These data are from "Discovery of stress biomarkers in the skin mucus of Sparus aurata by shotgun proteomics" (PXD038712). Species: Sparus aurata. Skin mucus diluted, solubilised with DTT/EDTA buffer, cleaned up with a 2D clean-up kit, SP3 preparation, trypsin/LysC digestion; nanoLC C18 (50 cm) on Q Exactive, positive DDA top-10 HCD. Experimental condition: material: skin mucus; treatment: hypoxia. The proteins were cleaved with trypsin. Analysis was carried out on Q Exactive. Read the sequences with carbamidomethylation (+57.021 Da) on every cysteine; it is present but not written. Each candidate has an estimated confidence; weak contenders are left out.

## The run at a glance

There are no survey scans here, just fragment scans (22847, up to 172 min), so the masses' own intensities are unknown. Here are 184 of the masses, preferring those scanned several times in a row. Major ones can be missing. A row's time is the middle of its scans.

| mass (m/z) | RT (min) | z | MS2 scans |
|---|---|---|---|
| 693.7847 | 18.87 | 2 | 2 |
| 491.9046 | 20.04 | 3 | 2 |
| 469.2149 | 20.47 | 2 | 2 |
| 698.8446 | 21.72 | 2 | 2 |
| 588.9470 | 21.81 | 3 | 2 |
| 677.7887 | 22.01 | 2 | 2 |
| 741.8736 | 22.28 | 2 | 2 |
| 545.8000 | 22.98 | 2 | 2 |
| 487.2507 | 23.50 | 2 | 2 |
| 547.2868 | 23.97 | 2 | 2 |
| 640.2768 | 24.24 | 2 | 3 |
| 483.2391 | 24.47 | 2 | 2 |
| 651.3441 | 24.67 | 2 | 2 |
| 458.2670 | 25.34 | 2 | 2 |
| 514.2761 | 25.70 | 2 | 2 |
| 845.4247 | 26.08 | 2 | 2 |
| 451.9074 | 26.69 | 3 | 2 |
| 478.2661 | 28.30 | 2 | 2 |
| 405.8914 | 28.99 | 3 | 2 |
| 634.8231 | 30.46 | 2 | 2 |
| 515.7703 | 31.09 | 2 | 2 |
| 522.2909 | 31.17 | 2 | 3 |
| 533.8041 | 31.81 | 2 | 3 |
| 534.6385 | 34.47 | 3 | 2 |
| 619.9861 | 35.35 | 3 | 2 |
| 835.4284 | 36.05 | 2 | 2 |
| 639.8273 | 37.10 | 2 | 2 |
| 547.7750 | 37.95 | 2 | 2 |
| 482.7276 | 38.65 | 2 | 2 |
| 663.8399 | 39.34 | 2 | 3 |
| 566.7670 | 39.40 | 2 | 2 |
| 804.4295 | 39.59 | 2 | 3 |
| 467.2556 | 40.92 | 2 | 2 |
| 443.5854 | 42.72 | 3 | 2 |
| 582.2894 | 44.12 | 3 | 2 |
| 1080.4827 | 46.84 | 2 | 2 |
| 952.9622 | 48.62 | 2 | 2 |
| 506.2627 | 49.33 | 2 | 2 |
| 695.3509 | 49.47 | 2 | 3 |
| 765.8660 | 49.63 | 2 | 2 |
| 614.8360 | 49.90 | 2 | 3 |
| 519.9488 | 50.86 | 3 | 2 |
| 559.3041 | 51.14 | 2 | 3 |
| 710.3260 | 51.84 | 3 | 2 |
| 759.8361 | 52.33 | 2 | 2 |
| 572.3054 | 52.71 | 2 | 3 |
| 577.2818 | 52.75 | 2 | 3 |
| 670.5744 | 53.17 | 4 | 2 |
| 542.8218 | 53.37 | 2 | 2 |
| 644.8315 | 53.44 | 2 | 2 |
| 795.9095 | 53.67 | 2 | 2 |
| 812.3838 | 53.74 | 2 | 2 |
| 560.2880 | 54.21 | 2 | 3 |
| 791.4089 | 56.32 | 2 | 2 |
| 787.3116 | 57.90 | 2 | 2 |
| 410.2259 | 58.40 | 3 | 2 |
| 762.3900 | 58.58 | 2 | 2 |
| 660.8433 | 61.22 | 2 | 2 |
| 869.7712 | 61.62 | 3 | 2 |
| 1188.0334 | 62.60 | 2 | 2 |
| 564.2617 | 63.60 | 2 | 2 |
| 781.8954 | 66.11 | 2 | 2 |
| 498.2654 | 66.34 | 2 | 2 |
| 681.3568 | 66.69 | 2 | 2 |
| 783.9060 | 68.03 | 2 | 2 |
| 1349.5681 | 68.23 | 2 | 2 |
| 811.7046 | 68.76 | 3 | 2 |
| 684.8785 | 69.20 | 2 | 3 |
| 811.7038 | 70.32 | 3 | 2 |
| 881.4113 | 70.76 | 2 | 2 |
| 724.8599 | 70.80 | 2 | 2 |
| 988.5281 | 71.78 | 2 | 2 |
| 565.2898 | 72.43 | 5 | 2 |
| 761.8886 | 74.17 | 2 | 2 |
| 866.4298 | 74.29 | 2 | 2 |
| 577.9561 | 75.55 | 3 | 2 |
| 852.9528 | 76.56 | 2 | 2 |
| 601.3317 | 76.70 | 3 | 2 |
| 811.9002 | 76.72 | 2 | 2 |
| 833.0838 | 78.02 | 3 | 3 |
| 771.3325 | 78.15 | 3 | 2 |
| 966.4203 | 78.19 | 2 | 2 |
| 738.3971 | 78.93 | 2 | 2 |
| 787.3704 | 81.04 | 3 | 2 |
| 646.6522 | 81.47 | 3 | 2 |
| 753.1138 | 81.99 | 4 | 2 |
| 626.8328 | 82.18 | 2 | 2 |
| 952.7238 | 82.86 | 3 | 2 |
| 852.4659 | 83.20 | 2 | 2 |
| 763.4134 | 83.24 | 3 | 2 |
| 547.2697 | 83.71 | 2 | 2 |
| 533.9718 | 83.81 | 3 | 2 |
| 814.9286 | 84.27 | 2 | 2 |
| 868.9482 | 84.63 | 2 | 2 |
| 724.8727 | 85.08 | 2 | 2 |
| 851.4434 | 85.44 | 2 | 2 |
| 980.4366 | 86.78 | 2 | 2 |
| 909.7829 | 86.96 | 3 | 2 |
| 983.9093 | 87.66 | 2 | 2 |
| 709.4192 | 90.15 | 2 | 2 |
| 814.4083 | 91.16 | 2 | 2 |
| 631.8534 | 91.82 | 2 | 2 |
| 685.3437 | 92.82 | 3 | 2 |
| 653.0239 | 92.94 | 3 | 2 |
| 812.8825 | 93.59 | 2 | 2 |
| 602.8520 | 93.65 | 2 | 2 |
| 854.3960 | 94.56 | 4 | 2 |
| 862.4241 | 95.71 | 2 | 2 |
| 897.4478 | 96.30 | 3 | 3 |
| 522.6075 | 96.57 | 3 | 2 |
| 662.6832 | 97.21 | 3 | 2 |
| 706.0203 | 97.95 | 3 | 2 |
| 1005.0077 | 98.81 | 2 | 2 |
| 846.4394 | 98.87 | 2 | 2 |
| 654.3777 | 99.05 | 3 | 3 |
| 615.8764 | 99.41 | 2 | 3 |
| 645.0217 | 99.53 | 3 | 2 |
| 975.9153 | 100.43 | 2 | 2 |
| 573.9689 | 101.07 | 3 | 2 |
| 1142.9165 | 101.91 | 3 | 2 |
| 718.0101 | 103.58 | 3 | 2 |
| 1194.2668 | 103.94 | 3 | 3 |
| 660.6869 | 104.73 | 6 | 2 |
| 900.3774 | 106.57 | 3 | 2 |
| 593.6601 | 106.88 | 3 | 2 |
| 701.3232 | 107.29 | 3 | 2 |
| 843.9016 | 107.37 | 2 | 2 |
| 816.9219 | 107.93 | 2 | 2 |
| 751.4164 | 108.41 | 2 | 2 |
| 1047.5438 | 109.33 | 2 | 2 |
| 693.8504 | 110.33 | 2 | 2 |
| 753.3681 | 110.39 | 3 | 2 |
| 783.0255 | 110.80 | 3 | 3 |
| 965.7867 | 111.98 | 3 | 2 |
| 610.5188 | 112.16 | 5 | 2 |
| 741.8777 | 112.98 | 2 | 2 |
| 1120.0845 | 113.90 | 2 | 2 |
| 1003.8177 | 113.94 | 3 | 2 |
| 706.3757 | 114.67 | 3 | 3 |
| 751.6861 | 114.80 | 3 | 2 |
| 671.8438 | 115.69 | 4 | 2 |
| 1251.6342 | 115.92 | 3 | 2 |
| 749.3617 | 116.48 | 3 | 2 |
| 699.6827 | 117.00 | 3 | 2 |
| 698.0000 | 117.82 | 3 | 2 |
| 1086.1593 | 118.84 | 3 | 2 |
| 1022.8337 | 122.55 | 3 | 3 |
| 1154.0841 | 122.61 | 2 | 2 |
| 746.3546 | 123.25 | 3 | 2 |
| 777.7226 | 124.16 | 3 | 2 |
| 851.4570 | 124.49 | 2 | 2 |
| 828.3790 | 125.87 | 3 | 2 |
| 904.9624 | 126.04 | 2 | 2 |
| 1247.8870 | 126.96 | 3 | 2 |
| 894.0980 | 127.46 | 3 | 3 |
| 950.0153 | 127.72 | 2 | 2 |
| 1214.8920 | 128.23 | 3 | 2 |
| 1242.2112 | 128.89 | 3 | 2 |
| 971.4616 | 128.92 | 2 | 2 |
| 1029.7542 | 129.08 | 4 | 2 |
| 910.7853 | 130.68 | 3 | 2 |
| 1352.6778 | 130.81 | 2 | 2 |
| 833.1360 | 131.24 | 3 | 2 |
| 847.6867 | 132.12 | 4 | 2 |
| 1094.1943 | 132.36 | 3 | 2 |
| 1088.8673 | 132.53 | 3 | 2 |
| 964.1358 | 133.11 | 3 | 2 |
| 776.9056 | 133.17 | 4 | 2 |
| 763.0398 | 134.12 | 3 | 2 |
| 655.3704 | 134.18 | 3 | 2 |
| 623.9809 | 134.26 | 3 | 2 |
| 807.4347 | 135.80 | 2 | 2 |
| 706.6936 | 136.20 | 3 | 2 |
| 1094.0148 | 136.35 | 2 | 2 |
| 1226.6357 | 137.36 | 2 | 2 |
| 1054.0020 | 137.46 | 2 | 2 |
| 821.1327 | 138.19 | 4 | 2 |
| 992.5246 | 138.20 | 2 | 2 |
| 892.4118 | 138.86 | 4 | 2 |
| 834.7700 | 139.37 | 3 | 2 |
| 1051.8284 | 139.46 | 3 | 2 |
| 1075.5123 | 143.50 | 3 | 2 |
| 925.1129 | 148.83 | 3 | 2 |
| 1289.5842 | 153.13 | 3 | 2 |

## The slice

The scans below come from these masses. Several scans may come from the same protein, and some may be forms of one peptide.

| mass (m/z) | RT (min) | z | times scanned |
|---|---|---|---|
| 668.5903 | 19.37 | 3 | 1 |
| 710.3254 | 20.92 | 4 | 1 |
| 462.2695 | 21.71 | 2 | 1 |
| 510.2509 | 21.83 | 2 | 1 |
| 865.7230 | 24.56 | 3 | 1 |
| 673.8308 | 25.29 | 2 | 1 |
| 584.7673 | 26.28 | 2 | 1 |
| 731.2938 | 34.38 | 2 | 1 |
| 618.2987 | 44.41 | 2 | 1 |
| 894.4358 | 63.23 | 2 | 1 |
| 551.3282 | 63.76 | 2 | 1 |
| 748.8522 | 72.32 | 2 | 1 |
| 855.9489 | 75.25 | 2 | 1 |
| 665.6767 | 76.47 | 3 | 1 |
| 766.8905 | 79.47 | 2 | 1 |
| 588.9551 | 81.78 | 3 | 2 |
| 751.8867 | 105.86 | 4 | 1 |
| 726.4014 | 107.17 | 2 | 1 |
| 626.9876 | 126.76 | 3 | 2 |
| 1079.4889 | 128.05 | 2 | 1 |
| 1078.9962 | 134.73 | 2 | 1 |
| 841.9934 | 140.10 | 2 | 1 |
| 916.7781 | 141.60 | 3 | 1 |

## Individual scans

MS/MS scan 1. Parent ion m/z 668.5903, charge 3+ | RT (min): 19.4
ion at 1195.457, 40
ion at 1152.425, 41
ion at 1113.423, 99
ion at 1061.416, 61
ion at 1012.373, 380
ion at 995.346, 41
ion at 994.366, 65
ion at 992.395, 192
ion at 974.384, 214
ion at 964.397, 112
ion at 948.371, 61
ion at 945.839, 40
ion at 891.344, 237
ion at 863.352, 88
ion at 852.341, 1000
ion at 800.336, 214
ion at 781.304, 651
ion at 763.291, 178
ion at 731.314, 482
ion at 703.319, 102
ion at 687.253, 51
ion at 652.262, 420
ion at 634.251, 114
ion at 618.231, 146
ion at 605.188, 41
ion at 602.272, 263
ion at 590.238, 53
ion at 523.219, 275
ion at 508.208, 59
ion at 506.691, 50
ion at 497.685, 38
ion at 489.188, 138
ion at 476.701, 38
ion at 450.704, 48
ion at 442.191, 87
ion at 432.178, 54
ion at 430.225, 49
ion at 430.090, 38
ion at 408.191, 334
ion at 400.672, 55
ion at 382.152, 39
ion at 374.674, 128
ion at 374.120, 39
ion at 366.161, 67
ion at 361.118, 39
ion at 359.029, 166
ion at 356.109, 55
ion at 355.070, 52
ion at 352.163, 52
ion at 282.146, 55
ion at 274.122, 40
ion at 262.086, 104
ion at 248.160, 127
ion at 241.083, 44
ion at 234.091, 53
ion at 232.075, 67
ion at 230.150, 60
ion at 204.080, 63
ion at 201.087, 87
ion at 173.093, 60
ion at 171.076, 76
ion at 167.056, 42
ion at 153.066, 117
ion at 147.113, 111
Suggested sequence: LCRGDECTCAEEDCTK (almost certain, 99%)
Source protein: Complement C3-like (LOC115576905, A0A671YCL8)
Annotation:
y1+ 147.11
int AE-CO 173.09
int AE 201.09
int CA-CO 204.08
y2-H2O+ 230.15
int CA 232.08
int CT-CO 234.09
y2+ 248.16
int CT 262.09
b2+ 274.12
int EED-H2O 356.11
int CAE 361.12
b6++ 366.16
int EED 374.12
y6-H2O++ 382.15
y3+ 408.19
b3+ 430.23
int CRGD 489.19
y8-H2O++ 497.69
y8++ 506.69
y4+ 523.22
b5+ 602.27
y5-H2O+ 634.25
y5+ 652.26
a6+ 703.32
b6+ 731.31
y6-H2O+ 763.29
y6+ 781.30
y7+ 852.34
a7+ 863.35
b7+ 891.34
y15++ 945.84
a8+ 964.40
b8-H2O+ 974.38
b8+ 992.40
y8-H2O+ 994.37
y8-NH3+ 995.35
y8+ 1012.37
y9+ 1113.42
b9+ 1152.43

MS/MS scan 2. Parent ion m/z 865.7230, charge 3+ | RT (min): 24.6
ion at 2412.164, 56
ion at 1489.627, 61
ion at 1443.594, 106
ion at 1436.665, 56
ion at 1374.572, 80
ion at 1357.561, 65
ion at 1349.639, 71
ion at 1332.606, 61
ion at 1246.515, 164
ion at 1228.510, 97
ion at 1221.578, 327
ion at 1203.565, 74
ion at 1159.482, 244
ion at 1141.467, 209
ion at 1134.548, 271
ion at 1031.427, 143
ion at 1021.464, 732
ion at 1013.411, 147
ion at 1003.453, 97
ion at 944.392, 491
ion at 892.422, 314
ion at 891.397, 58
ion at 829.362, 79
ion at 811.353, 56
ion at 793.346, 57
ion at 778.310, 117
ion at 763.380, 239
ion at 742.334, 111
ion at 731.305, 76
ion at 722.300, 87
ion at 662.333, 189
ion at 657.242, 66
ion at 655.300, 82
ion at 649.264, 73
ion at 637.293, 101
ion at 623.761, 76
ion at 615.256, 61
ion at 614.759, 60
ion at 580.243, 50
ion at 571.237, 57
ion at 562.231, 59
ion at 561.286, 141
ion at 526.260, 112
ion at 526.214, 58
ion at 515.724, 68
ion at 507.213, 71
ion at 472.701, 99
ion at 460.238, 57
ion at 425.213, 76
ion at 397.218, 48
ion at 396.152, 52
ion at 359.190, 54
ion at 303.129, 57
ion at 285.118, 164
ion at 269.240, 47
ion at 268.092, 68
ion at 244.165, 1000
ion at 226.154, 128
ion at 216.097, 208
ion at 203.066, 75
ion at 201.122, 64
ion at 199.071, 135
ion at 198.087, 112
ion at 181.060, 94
Suggested sequence: STVHTESSDSQSQSIEETTTTDPK (almost certain, 99%)
Source protein: Hypoxia up-regulated protein 1 (HYOU1, A0A671VD86)
Annotation:
int SQ-H2O 198.09
int TV 201.12
int SD 203.07
int SQ 216.10
y2-H2O+ 226.15
y2+ 244.17
int SQS-H2O 285.12
int SQS 303.13
y3+ 359.19
a4+ 397.22
b4+ 425.21
y4+ 460.24
b9++ 472.70
b10-H2O++ 507.21
b5+ 526.26
y5+ 561.29
b11-H2O++ 571.24
b11++ 580.24
b12-H2O++ 614.76
b12-H2O++ iso1 615.26
b12++ 623.76
b6-H2O+ 637.29
b6+ 655.30
y6+ 662.33
b14-H2O++ 722.30
b14++ 731.31
b7+ 742.33
y7+ 763.38
b8-H2O+ 811.35
b8+ 829.36
y8+ 892.42
b9+ 944.39
y9-H2O+ 1003.45
b10-H2O+ 1013.41
y9+ 1021.46
b10+ 1031.43
y10+ 1134.55
b11-H2O+ 1141.47
b11+ 1159.48
y11-H2O+ 1203.57
y11+ 1221.58
b12-H2O+ 1228.51
b12+ 1246.52
y12-NH3+ 1332.61
y12+ 1349.64
b13+ 1374.57
y13+ 1436.67
b14-H2O+ 1443.59

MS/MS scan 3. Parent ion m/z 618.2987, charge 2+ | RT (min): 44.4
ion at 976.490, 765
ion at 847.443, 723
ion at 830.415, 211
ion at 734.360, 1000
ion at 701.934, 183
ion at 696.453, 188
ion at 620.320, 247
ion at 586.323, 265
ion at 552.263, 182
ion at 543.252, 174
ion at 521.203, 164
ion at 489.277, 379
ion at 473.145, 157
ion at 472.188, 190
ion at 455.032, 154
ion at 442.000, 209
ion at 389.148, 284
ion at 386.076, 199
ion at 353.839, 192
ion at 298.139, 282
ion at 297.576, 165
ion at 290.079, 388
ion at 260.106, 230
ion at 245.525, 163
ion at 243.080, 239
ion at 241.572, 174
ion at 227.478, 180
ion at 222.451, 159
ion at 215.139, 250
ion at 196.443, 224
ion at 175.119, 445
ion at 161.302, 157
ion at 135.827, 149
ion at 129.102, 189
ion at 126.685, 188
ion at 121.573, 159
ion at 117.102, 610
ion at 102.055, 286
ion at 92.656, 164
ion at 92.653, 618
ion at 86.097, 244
Suggested sequence: VCELNMNTVR (almost certain, 99%)
Source protein: SUEL-type lectin domain-containing protein (LOC115584335, A0A671TZP2)
Annotation:
imm L/I 86.10
imm E 102.06
y1+ 175.12
b2+ 260.11
b3+ 389.15
y4+ 489.28
y5+ 620.32
y6+ 734.36
y7-NH3+ 830.42
y7+ 847.44
y8+ 976.49

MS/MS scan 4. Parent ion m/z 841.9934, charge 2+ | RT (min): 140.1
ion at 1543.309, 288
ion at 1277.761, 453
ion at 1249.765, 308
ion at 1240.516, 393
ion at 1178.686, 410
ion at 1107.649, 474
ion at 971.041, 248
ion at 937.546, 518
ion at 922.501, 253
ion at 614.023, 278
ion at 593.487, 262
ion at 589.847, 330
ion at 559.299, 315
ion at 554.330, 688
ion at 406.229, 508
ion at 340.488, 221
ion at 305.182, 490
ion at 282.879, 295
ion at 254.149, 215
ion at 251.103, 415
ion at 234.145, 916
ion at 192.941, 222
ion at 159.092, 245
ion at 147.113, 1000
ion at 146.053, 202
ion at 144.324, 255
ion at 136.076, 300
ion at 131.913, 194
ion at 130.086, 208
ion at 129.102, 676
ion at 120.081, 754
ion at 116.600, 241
Suggested sequence: TGPGLRELIVAAVTASK (highly likely, 90%)
Source protein: Histone H1 (A0A671VCQ7)
Annotation:
y1-H2O+ 129.10
y1-NH3+ 130.09
y1+ 147.11
y2+ 234.15
y3+ 305.18
y4+ 406.23
b11++ 554.33
b12++ 589.85
b9+ 937.55
b11+ 1107.65
b12+ 1178.69
a13+ 1249.77
b13+ 1277.76

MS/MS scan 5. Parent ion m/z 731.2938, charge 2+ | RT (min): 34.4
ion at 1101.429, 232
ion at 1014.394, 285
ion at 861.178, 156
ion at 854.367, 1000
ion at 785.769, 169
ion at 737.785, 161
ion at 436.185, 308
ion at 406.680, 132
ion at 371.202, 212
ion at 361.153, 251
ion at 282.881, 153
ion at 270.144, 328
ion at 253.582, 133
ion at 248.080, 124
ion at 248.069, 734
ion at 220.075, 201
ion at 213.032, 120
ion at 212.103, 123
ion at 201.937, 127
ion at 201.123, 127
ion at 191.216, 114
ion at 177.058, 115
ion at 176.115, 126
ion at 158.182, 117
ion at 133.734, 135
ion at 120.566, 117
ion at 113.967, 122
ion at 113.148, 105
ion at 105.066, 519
Suggested sequence: SCLSCPASYCEK (highly likely, 90%)
Source protein: Tripartite motif-containing protein 16-like (A0A671VRY4)
Annotation:
int LS 201.12
a2+ 220.08
b2+ 248.07
b3+ 361.15
y3+ 436.19
y7+ 854.37
y8+ 1014.39
y9+ 1101.43

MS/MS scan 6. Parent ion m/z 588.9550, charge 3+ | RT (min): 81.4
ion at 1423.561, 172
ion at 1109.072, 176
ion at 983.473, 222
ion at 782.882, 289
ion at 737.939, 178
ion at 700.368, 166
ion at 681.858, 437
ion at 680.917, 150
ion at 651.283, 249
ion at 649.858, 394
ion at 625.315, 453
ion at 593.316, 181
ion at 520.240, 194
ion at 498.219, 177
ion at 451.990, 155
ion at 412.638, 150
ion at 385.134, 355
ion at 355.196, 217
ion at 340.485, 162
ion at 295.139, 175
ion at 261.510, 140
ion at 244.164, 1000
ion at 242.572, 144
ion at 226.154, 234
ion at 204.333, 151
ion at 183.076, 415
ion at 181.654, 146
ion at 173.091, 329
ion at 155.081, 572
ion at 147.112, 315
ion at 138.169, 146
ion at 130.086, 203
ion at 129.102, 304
Suggested sequence: EASDLLRSELMM[Oxidation]EPK (highly likely, 90%); alternatively EASDLLRSELM[Oxidation]MEPK (less likely, 5%)
Source protein: EF-hand domain-containing protein (A0A671W847)
Annotation for the first candidate:
y1-H2O+ 129.10
y1-NH3+ 130.09
y1+ 147.11
a2+ 173.09
b2-H2O+ 183.08
y2-H2O+ 226.15
y2+ 244.16
y3-H2O+ 355.20
b4-H2O+ 385.13
b5-H2O+ 498.22
y4+ 520.24
y10-CH4SO++ 593.32
y10++ 625.32
y11-CH4SO++ 649.86
y5+ 651.28
y11++ 681.86
y6-CH4SO+ 700.37
y13++ 782.88
b9-H2O+ 983.47

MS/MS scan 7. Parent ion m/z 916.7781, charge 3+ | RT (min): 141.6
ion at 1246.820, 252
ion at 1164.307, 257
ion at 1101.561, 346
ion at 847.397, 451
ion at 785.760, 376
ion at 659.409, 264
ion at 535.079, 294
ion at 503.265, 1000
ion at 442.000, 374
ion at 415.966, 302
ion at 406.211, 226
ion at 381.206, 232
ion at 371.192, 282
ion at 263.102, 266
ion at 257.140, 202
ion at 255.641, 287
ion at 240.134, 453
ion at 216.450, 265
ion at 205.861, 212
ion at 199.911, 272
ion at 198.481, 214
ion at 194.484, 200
Suggested sequence: FDVGVLQPAAVSVYEYYDQTPCVK (about even, 60%); alternatively anything else (about even, 40%)
Source protein: Complement C3-like (LOC115576905, A0A671YCL8), if the peptide is right
Annotation:
int PAA 240.13
b2+ 263.10
int DVGV 371.19
y3+ 406.21
y4+ 503.27
y7+ 847.40

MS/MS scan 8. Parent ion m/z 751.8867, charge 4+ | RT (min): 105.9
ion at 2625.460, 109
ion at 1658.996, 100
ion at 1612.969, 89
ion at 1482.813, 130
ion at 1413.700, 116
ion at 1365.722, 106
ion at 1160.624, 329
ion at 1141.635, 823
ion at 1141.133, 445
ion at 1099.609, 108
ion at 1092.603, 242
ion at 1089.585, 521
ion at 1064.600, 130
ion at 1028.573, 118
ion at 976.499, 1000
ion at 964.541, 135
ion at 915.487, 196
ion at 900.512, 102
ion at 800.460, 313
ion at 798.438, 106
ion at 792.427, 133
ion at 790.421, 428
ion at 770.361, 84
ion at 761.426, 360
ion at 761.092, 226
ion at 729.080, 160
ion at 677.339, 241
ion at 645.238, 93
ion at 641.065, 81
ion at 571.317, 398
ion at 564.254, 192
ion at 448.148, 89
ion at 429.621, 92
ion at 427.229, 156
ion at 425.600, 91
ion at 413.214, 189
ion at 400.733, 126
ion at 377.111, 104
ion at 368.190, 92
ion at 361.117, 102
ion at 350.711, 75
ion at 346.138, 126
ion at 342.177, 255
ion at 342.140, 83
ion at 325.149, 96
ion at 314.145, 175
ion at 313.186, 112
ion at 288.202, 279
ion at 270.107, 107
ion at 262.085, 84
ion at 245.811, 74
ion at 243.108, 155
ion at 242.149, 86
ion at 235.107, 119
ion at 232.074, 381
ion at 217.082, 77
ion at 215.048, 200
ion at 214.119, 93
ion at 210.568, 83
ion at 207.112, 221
Suggested sequence: ACESFEPGSIQYRPIGIALDTKGPEIR (highly likely, 90%)
Source protein: Pyruvate kinase (PKM, A0A671VT28)
Annotation:
b2+ 232.07
int GIA 242.15
y2+ 288.20
b3+ 361.12
int CES 377.11
y7++ 400.73
b4+ 448.15
y5+ 571.32
y21+++ 761.09
y21+++ iso1 761.43
y7+ 800.46
y8+ 915.49
y9+ 1028.57
y20++ 1092.60
y10+ 1099.61
y21++ 1141.13
y21++ iso1 1141.64

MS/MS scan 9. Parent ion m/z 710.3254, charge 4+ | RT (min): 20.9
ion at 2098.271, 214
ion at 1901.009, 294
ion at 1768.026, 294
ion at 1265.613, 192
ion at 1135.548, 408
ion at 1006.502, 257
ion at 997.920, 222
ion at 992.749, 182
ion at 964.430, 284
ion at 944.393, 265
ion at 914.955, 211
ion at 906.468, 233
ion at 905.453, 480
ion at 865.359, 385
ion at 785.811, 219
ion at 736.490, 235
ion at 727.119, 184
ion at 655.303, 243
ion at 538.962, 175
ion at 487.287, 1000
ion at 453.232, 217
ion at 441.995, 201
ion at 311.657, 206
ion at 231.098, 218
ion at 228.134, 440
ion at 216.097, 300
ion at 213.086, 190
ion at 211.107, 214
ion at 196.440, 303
Compared with scan 2, this peptide measures about 243.13 Da heavier. Shared peaks include scan 2's b6+ and b9+. Shifted by that mass: scan 2's y2+ to 487.29 (y4+ here), y6+ to 905.45 (y8+ here), y7+ to 1006.50 (y9+ here), y8+ to 1135.55 (y10+ here).
Suggested sequence: STVHTESSDSQSQSIEETTTTDPKDK (about even, 60%); alternatively anything else (about even, 40%)
Source protein: Hypoxia up-regulated protein 1 (HYOU1, A0A671VD86), if the peptide is right
Annotation:
y8++ 453.23
y4+ 487.29
b6+ 655.30
y8+ 905.45
b9+ 944.39
y9+ 1006.50
y10+ 1135.55

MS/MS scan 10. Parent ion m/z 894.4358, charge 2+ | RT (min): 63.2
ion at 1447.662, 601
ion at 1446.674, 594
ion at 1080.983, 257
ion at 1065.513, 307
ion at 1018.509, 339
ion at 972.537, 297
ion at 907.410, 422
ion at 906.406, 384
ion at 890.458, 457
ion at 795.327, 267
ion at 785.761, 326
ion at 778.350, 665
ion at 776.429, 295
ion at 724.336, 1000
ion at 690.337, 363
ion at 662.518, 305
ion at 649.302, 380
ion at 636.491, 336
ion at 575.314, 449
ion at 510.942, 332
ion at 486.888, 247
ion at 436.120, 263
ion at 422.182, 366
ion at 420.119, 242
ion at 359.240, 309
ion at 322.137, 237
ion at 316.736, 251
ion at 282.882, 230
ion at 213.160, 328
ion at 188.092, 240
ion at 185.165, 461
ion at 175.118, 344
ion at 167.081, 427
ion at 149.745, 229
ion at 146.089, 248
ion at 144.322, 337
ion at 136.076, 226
Suggested sequence: LVEPSENLQENICSR (almost certain, 99%)
Source protein: a variant or close relative of Tripartite motif-containing protein 16-like (A0A671VRY4)
Annotation:
y1+ 175.12
a2+ 185.17
b2+ 213.16
y3+ 422.18
y5+ 649.30
y6+ 778.35
y7+ 906.41
y7+ iso1 907.41
y12+ 1446.67

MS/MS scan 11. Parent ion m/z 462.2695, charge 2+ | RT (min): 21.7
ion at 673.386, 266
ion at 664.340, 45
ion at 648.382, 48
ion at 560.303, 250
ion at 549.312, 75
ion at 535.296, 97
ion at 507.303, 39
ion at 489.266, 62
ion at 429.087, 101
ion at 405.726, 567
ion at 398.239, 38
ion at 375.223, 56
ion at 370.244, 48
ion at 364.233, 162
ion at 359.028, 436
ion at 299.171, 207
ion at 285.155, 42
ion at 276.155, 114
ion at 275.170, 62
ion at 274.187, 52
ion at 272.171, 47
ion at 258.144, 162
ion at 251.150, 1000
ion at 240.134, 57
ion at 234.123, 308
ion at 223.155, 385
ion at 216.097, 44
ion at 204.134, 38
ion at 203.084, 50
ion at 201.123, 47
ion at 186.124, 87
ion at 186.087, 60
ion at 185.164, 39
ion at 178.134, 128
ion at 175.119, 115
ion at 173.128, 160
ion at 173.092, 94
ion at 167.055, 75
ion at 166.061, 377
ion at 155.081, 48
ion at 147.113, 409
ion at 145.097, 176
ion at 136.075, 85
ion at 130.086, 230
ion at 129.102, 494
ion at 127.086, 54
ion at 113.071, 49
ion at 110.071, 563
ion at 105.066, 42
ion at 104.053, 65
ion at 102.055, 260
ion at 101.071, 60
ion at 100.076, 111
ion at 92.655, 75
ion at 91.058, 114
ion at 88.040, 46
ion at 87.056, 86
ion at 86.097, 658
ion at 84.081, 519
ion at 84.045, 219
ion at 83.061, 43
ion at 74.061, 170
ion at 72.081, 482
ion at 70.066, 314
Suggested sequence: LHIANVEK (almost certain, 99%)
Source protein: RNA binding motif protein 4.3 (LOC115589474, A0A671Y0U1)
Annotation:
imm V 72.08
imm E-H2O 84.05
imm K-NH3 84.08
imm L/I 86.10
imm N 87.06
imm E 102.06
imm H 110.07
y1-H2O+ 129.10
y1-NH3+ 130.09
y1+ 147.11
int AN 186.09
a2+ 223.16
b2+ 251.15
y2-H2O+ 258.14
y2+ 276.16
int ANV 285.16
int IAN 299.17
b3+ 364.23
y3+ 375.22
int IANV 398.24
y7++ 405.73
y4+ 489.27
b5+ 549.31
y5+ 560.30
b6+ 648.38
y6+ 673.39

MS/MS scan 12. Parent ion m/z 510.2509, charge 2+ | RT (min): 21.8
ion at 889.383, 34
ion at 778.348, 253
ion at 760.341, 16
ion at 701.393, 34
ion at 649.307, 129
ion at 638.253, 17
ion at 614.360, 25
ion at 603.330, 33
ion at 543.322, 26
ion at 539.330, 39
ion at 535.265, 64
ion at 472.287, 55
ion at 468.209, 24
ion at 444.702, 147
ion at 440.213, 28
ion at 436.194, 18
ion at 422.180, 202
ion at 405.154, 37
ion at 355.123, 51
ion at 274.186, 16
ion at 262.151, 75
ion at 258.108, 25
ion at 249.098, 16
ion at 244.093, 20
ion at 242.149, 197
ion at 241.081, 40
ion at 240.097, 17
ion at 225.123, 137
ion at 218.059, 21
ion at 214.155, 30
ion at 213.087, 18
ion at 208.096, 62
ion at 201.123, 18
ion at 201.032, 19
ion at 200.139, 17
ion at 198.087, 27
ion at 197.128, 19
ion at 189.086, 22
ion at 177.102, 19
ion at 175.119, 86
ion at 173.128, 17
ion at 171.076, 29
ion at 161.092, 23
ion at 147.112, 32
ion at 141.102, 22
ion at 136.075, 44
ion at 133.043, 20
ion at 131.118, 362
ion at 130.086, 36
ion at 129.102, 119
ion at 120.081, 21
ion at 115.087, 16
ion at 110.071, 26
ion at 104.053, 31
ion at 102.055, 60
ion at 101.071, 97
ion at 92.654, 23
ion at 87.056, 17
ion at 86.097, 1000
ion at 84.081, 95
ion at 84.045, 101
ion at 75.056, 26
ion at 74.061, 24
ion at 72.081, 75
Relative to scan 10, this peptide measures about 768.37 Da lighter. Recurring here: that scan's y1+, y3+, y5+ and y6+.
Suggested sequence: LQENICSR (almost certain, 99%)
Source protein: Tripartite motif-containing protein 16-like (A0A671VRY4)
Annotation:
imm E-H2O 84.05
imm L/I 86.10
imm N 87.06
imm Q 101.07
imm E 102.06
imm C(cam) 133.04
y1+ 175.12
a2+ 214.16
b2-NH3+ 225.12
int QE-H2O 240.10
b2+ 242.15
int EN 244.09
int QE 258.11
y2+ 262.15
y3-NH3+ 405.15
y3+ 422.18
y7-H2O++ 444.70
b4-NH3+ 468.21
y4+ 535.27
y5+ 649.31
y6-H2O+ 760.34
y6+ 778.35
y7-NH3+ 889.38

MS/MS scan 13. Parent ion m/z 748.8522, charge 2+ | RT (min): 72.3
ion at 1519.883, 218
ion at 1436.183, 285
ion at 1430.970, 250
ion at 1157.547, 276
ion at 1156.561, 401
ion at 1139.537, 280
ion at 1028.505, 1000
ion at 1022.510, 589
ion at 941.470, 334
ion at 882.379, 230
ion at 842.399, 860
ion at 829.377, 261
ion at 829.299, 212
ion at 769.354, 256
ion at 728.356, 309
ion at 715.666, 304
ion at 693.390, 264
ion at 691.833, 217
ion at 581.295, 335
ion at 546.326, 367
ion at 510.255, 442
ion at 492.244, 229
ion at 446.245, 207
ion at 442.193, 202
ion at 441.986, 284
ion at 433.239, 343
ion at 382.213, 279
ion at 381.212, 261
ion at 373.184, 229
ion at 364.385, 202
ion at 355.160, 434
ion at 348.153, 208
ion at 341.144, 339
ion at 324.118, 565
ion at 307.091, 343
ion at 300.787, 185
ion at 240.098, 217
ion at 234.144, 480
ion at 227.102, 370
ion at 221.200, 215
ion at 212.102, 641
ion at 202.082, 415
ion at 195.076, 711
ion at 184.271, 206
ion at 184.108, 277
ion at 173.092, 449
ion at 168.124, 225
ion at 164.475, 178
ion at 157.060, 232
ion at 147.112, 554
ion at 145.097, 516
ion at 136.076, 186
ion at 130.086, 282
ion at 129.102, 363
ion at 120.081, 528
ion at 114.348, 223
Suggested sequence: NPEQSVNFAEFSK (almost certain, 99%)
Source protein: High mobility group protein B2 (hmgb2b, A0A671UKL0)
Annotation:
imm F 120.08
y1-H2O+ 129.10
y1-NH3+ 130.09
y1+ 147.11
a2+ 184.11
b2-NH3+ 195.08
b2+ 212.10
int PE 227.10
y2+ 234.14
b3-NH3+ 324.12
b3+ 341.14
int FAE 348.15
int PEQ 355.16
y3+ 381.21
int PEQS 442.19
y4-H2O+ 492.24
y4+ 510.26
y5+ 581.30
y12++ 691.83
y6+ 728.36
b7+ 769.35
y7+ 842.40
y8+ 941.47
y9+ 1028.51
y10-NH3+ 1139.54
y10+ 1156.56
Likely co-fragmented peptide: TASNVEEAFINTAK [z=2] - b2+ 173.09, y4+ 433.24, y5+ 546.33, y6+ 693.39, y9+ 1022.51

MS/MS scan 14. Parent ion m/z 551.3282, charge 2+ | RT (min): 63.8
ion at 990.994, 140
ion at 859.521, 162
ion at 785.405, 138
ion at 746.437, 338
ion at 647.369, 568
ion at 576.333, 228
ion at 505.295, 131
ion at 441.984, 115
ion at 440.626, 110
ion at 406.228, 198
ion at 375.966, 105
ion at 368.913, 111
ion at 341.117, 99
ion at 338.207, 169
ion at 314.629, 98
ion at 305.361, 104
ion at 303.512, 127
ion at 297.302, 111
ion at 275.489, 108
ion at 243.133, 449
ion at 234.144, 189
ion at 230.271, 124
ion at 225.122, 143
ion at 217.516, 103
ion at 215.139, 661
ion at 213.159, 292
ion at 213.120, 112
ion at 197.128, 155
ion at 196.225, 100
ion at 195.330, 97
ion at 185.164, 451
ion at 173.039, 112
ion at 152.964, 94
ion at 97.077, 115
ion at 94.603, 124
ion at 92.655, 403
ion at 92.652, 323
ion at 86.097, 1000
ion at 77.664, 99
Suggested sequence: ELIVAAVTASK (almost certain, 99%)
Source protein: Histone H1 (A0A671VCQ7)
Annotation:
imm L/I 86.10
int IV-CO 185.16
int IV 213.16
a2+ 215.14
b2-H2O+ 225.12
y2+ 234.14
b2+ 243.13
b3-H2O+ 338.21
y4+ 406.23
y5+ 505.30
y6+ 576.33
y7+ 647.37
y8+ 746.44
y9+ 859.52

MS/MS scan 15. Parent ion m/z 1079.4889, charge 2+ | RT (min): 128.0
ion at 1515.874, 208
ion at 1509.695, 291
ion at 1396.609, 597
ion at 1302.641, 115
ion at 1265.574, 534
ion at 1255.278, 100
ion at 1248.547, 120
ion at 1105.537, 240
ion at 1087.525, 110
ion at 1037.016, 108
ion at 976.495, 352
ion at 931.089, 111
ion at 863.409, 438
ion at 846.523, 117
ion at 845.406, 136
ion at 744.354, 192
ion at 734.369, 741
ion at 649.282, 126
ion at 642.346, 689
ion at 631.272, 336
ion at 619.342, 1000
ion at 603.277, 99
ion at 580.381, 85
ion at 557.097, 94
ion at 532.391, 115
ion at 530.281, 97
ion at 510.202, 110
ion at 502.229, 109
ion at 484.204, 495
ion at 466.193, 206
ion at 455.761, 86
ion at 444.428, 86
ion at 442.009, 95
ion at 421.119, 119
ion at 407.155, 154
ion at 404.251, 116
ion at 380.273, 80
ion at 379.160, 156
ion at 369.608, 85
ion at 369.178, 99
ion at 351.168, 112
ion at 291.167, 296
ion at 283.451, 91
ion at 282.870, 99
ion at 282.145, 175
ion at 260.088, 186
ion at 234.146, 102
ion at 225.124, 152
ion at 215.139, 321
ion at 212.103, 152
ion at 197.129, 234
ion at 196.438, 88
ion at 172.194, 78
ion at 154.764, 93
Suggested sequence: EIGSDFLMCEIEN[Deamidated]GGTLGSK (almost certain, 99%)
Source protein: Pyruvate kinase (PKM, A0A671VT28)
Annotation:
a2+ 215.14
b2-H2O+ 225.12
y2+ 234.15
int GSD 260.09
b3-H2O+ 282.15
y3+ 291.17
b4-H2O+ 369.18
y4+ 404.25
int GSDF 407.16
int MCE 421.12
b5-H2O+ 484.20
y7+ 619.34
b6-H2O+ 631.27
b6+ 649.28
y8+ 734.37
b7-H2O+ 744.35
y9-H2O+ 845.41
y9+ 863.41
y10+ 976.50
y11-H2O+ 1087.53
y11+ 1105.54
y12-NH3+ 1248.55
y12+ 1265.57
y13+ 1396.61
y14+ 1509.70

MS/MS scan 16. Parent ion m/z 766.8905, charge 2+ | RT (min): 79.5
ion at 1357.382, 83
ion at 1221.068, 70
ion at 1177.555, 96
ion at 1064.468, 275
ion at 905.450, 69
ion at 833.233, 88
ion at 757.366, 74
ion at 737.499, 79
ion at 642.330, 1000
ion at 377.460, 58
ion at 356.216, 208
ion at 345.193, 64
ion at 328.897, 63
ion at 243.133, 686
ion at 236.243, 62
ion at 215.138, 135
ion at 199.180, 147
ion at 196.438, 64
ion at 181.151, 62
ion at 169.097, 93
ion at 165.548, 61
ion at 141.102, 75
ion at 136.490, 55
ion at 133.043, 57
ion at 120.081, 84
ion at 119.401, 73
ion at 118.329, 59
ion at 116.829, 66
Suggested sequence: IELLGSYDPQNQR (highly likely, 90%)
Source protein: Low molecular weight phosphotyrosine protein phosphatase (ACP1, A0A671XJT3)
Annotation:
a2+ 215.14
b2+ 243.13
b3+ 356.22
y5+ 642.33
y6+ 757.37
y9+ 1064.47
y10+ 1177.56

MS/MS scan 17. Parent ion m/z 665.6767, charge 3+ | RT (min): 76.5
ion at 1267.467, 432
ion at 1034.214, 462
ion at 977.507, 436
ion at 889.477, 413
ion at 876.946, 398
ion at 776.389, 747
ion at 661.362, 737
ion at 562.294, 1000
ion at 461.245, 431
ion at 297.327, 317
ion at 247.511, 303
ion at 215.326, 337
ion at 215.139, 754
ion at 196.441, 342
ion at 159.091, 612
Suggested sequence: ELLDRTNYTLDVTTGQR (highly likely, 90%)
Source protein: Synaptotagmin binding, cytoplasmic RNA interacting protein (SYNCRIP, A0A671U0E9)
Annotation:
a2+ 215.14
y4+ 461.25
y5+ 562.29
y6+ 661.36
y7+ 776.39
y15++ 876.95
y8+ 889.48

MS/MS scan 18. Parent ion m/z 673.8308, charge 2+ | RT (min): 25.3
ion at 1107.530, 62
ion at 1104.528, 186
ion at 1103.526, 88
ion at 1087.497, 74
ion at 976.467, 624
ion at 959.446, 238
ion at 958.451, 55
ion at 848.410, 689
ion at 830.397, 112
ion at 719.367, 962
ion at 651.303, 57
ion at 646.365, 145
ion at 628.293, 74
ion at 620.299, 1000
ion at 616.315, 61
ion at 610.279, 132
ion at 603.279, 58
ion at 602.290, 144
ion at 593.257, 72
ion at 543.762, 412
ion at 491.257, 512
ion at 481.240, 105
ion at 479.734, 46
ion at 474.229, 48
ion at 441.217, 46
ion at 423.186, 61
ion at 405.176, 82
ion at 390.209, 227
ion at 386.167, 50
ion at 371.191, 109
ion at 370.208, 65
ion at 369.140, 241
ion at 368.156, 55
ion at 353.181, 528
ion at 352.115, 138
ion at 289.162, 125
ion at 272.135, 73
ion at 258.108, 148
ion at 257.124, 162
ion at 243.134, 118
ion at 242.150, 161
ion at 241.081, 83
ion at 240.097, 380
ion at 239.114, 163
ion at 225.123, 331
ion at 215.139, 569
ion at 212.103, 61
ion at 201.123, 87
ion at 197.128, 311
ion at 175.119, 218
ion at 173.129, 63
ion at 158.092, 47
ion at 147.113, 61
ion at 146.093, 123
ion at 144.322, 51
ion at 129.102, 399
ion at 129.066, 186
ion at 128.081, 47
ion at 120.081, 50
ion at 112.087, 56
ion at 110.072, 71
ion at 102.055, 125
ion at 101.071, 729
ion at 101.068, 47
Suggested sequence: ELQQEVETTNR (almost certain, 99%)
Source protein: a variant or close relative of Tripartite motif-containing protein 16-like (A0A671VRY4)
Annotation:
imm Q 101.07
a1+ 102.06
imm R-NH3 112.09
y1-NH3+ 158.09
y1+ 175.12
a2+ 215.14
b2-H2O+ 225.12
int QE-H2O 240.10
int LQ 242.15
b2+ 243.13
int QQ 257.12
int QE 258.11
y2-NH3+ 272.14
y2+ 289.16
b3-H2O+ 353.18
int QQE-H2O 368.16
int LQQ 370.21
b3+ 371.19
int QQE 386.17
y3+ 390.21
y4-NH3+ 474.23
y8-H2O++ 479.73
b4-H2O+ 481.24
y4+ 491.26
y9-H2O++ 543.76
y5-H2O+ 602.29
b5-H2O+ 610.28
y5+ 620.30
b5+ 628.29
y6+ 719.37
y7-H2O+ 830.40
y7+ 848.41
y8-H2O+ 958.45
y8-NH3+ 959.45
y8+ 976.47
y9-NH3+ 1087.50
y9+ 1104.53

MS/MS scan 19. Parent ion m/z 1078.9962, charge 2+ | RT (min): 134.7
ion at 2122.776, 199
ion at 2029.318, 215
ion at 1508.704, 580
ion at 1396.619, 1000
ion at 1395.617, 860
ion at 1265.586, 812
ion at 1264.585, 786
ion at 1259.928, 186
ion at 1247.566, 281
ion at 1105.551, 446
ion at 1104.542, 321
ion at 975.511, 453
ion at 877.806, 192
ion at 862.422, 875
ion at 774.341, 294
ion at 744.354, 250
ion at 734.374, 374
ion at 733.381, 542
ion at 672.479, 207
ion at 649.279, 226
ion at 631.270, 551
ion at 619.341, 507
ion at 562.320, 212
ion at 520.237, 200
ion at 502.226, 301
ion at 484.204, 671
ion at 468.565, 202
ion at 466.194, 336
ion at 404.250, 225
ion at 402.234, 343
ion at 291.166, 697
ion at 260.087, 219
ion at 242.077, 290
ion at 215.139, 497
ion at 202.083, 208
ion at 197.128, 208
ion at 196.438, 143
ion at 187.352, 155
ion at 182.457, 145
Against scan 15, the neutral mass is about 0.99 Da lighter. Shared peaks include scan 15's b6+, y3+, y4+ and y7+. Shifted by that mass: scan 15's y8+ to 733.38, y9+ to 862.42, y10+ to 975.51, y11+ to 1104.54, y12+ to 1264.59.
Suggested sequence: EIGSDFLMCEIENGGTLGSK (almost certain, 99%)
Source protein: Pyruvate kinase (PKM, A0A671VT28)
Annotation:
a2+ 215.14
int GSD-H2O 242.08
int GSD 260.09
y3+ 291.17
y4+ 404.25
b5-H2O+ 484.20
y6+ 562.32
y7+ 619.34
b6-H2O+ 631.27
b6+ 649.28
y8+ 733.38
b7-H2O+ 744.35
y9+ 862.42
y10+ 975.51
y11+ 1104.54
y12-NH3+ 1247.57
y12+ 1264.59
y12+ iso1 1265.59
y13+ 1395.62
y13+ iso1 1396.62
y14+ 1508.70

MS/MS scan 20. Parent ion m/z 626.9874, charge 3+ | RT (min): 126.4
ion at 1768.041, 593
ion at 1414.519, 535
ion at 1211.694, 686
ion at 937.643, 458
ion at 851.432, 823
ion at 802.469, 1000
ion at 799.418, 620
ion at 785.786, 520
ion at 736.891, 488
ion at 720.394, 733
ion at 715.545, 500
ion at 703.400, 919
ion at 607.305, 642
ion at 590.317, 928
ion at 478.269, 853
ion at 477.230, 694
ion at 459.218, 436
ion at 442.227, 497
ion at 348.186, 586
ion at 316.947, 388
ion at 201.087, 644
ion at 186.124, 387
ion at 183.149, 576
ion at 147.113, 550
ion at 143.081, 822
Suggested sequence: AGKPITCATQMLESMIK (highly likely, 90%)
Source protein: Pyruvate kinase (PKM, A0A671VT28)
Annotation:
y1+ 147.11
y4+ 478.27
y5+ 607.31
y6+ 720.39
b8+ 799.42
y7+ 851.43

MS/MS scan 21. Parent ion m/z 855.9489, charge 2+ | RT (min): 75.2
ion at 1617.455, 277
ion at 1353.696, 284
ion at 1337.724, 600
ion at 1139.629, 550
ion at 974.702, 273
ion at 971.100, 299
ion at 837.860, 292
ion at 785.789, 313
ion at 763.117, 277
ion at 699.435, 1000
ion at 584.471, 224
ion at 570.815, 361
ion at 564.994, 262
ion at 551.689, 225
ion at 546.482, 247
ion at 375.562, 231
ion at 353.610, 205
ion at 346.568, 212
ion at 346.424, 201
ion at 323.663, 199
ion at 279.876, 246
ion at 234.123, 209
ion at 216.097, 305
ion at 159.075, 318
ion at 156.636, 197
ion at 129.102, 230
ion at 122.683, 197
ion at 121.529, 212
Suggested sequence: ASSQPTPEVDPQTILK (highly likely, 90%)
Source protein: Polymerase (DNA-directed), delta interacting protein 3 (poldip3, A0A671UKT3)
Annotation:
y1-H2O+ 129.10
b2+ 159.08
y6+ 699.44
y10+ 1139.63
y12+ 1337.72

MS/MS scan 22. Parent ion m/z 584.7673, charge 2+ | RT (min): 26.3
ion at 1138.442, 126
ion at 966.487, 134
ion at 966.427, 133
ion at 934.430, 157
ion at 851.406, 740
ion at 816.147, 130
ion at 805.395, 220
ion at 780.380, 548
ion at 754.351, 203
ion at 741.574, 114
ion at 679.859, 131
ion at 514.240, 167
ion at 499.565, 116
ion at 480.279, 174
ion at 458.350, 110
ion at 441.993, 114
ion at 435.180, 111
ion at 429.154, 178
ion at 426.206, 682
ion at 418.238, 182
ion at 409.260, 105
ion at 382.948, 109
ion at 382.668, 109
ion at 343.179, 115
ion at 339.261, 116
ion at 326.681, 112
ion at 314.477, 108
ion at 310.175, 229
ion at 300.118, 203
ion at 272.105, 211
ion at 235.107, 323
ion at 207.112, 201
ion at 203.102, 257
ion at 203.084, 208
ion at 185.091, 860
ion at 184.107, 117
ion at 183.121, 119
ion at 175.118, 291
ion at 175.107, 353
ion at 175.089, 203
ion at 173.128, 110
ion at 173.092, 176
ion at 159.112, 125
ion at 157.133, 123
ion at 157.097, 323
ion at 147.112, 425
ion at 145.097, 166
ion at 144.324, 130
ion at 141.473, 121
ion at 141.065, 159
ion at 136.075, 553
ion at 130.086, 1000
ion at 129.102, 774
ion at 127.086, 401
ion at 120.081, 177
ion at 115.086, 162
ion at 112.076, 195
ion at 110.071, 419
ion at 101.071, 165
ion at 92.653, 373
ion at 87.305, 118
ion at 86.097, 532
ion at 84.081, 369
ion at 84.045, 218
Suggested sequence: TTDPCNGIYK (almost certain, 99%)
Source protein: SUEL-type lectin domain-containing protein (LOC115584335, A0A671TZP2)
Annotation:
imm K-NH3 84.08
imm L/I 86.10
y1-H2O+ 129.10
y1-NH3+ 130.09
imm Y 136.08
y1+ 147.11
a2+ 175.11
b2-H2O+ 185.09
b2+ 203.10
b3-H2O+ 300.12
y2+ 310.18
y7++ 426.21
int PCNG 429.15
y4+ 480.28
y6+ 754.35
y7+ 851.41
y8+ 966.43

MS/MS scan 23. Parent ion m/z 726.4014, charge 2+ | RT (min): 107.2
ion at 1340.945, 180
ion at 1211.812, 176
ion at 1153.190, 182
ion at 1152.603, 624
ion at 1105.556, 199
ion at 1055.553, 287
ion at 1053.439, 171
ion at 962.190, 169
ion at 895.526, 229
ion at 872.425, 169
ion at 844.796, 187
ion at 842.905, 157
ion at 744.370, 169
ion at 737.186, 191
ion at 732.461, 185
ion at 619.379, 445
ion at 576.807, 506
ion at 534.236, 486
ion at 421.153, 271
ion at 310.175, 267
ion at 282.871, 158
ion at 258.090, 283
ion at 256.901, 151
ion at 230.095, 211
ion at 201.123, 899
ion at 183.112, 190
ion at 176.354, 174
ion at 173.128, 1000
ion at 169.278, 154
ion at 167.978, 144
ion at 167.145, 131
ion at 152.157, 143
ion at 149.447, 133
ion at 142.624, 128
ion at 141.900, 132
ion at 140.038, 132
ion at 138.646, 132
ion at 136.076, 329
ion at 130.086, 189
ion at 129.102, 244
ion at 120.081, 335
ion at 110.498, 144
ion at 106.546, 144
Suggested sequence: TVVPCYLPIVYK (almost certain, 99%)
Source protein: Oxygen-dependent coproporphyrinogen-III oxidase, mitochondrial (CPOX, A0A671YYS3)
Annotation:
y1-H2O+ 129.10
y1-NH3+ 130.09
imm Y 136.08
a2+ 173.13
b2-H2O+ 183.11
b2+ 201.12
int PC-CO 230.10
int PC 258.09
y2+ 310.18
int PCY 421.15
int PCYL 534.24
y9++ 576.81
y5+ 619.38
y6+ 732.46
int PCYLPI 744.37
y7+ 895.53
y8+ 1055.55
y9+ 1152.60

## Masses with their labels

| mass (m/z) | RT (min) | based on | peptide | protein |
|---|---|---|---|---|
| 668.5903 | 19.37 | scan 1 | LCRGDECTCAEEDCTK | Complement C3-like (A0A671YCL8) |
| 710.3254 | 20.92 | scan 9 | STVHTESSDSQSQSIEETTTTDPKDK (uncertain) | HYOU1, if the peptide is right |
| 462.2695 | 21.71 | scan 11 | LHIANVEK | RNA binding motif protein 4.3 (A0A671Y0U1) |
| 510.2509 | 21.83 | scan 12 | LQENICSR | Tripartite motif-containing protein 16-like (A0A671VRY4) |
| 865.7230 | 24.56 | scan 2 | STVHTESSDSQSQSIEETTTTDPK | HYOU1 |
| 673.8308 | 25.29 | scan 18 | ELQQEVETTNR | a variant or close relative of Tripartite motif-containing protein 16-like (A0A671VRY4) |
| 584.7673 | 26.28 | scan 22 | TTDPCNGIYK | SUEL-type lectin domain-containing protein (A0A671TZP2) |
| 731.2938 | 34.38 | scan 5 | SCLSCPASYCEK | Tripartite motif-containing protein 16-like (A0A671VRY4) |
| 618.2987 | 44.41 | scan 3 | VCELNMNTVR | SUEL-type lectin domain-containing protein (A0A671TZP2) |
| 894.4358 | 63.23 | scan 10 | LVEPSENLQENICSR | a variant or close relative of Tripartite motif-containing protein 16-like (A0A671VRY4) |
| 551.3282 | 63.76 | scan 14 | ELIVAAVTASK | Histone H1 (A0A671VCQ7) |
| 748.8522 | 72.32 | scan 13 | NPEQSVNFAEFSK | hmgb2b |
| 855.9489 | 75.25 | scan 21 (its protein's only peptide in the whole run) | ASSQPTPEVDPQTILK | poldip3 (rests on one peptide) |
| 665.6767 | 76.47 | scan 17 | ELLDRTNYTLDVTTGQR | SYNCRIP |
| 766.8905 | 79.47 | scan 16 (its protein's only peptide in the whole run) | IELLGSYDPQNQR | ACP1 (rests on one peptide) |
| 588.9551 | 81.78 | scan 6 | EASDLLRSELMM[Oxidation]EPK (site uncertain) | EF-hand domain-containing protein (A0A671W847) |
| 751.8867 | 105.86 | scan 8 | ACESFEPGSIQYRPIGIALDTKGPEIR | PKM |
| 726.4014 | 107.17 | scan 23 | TVVPCYLPIVYK | CPOX |
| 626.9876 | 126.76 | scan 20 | AGKPITCATQMLESMIK | PKM |
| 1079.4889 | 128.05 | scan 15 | EIGSDFLMCEIEN[Deamidated]GGTLGSK | PKM |
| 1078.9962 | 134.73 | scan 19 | EIGSDFLMCEIENGGTLGSK | PKM |
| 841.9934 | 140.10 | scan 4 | TGPGLRELIVAAVTASK | Histone H1 (A0A671VCQ7) |
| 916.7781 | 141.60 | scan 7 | FDVGVLQPAAVSVYEYYDQTPCVK (uncertain) | Complement C3-like (A0A671YCL8), if the peptide is right |

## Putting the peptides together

- Scans 3 and 22: 2 peptides of SUEL-type lectin domain-containing protein (LOC115584335, A0A671TZP2). These scans cover residues 95-114 of its 232 residues.
- Scans 4 and 14: 2 peptides of Histone H1 (A0A671VCQ7). These scans cover residues 28-44 of its 191 residues.
- Scans 5, 10, 12 and 18: 4 peptides of Tripartite motif-containing protein 16-like (A0A671VRY4) or of its close relatives.
- Scans 8, 15, 19 and 20: 3 peptides of Pyruvate kinase (PKM, A0A671VT28). These scans cover residues 116-142, 209-228 and 342-358 of its 553 residues.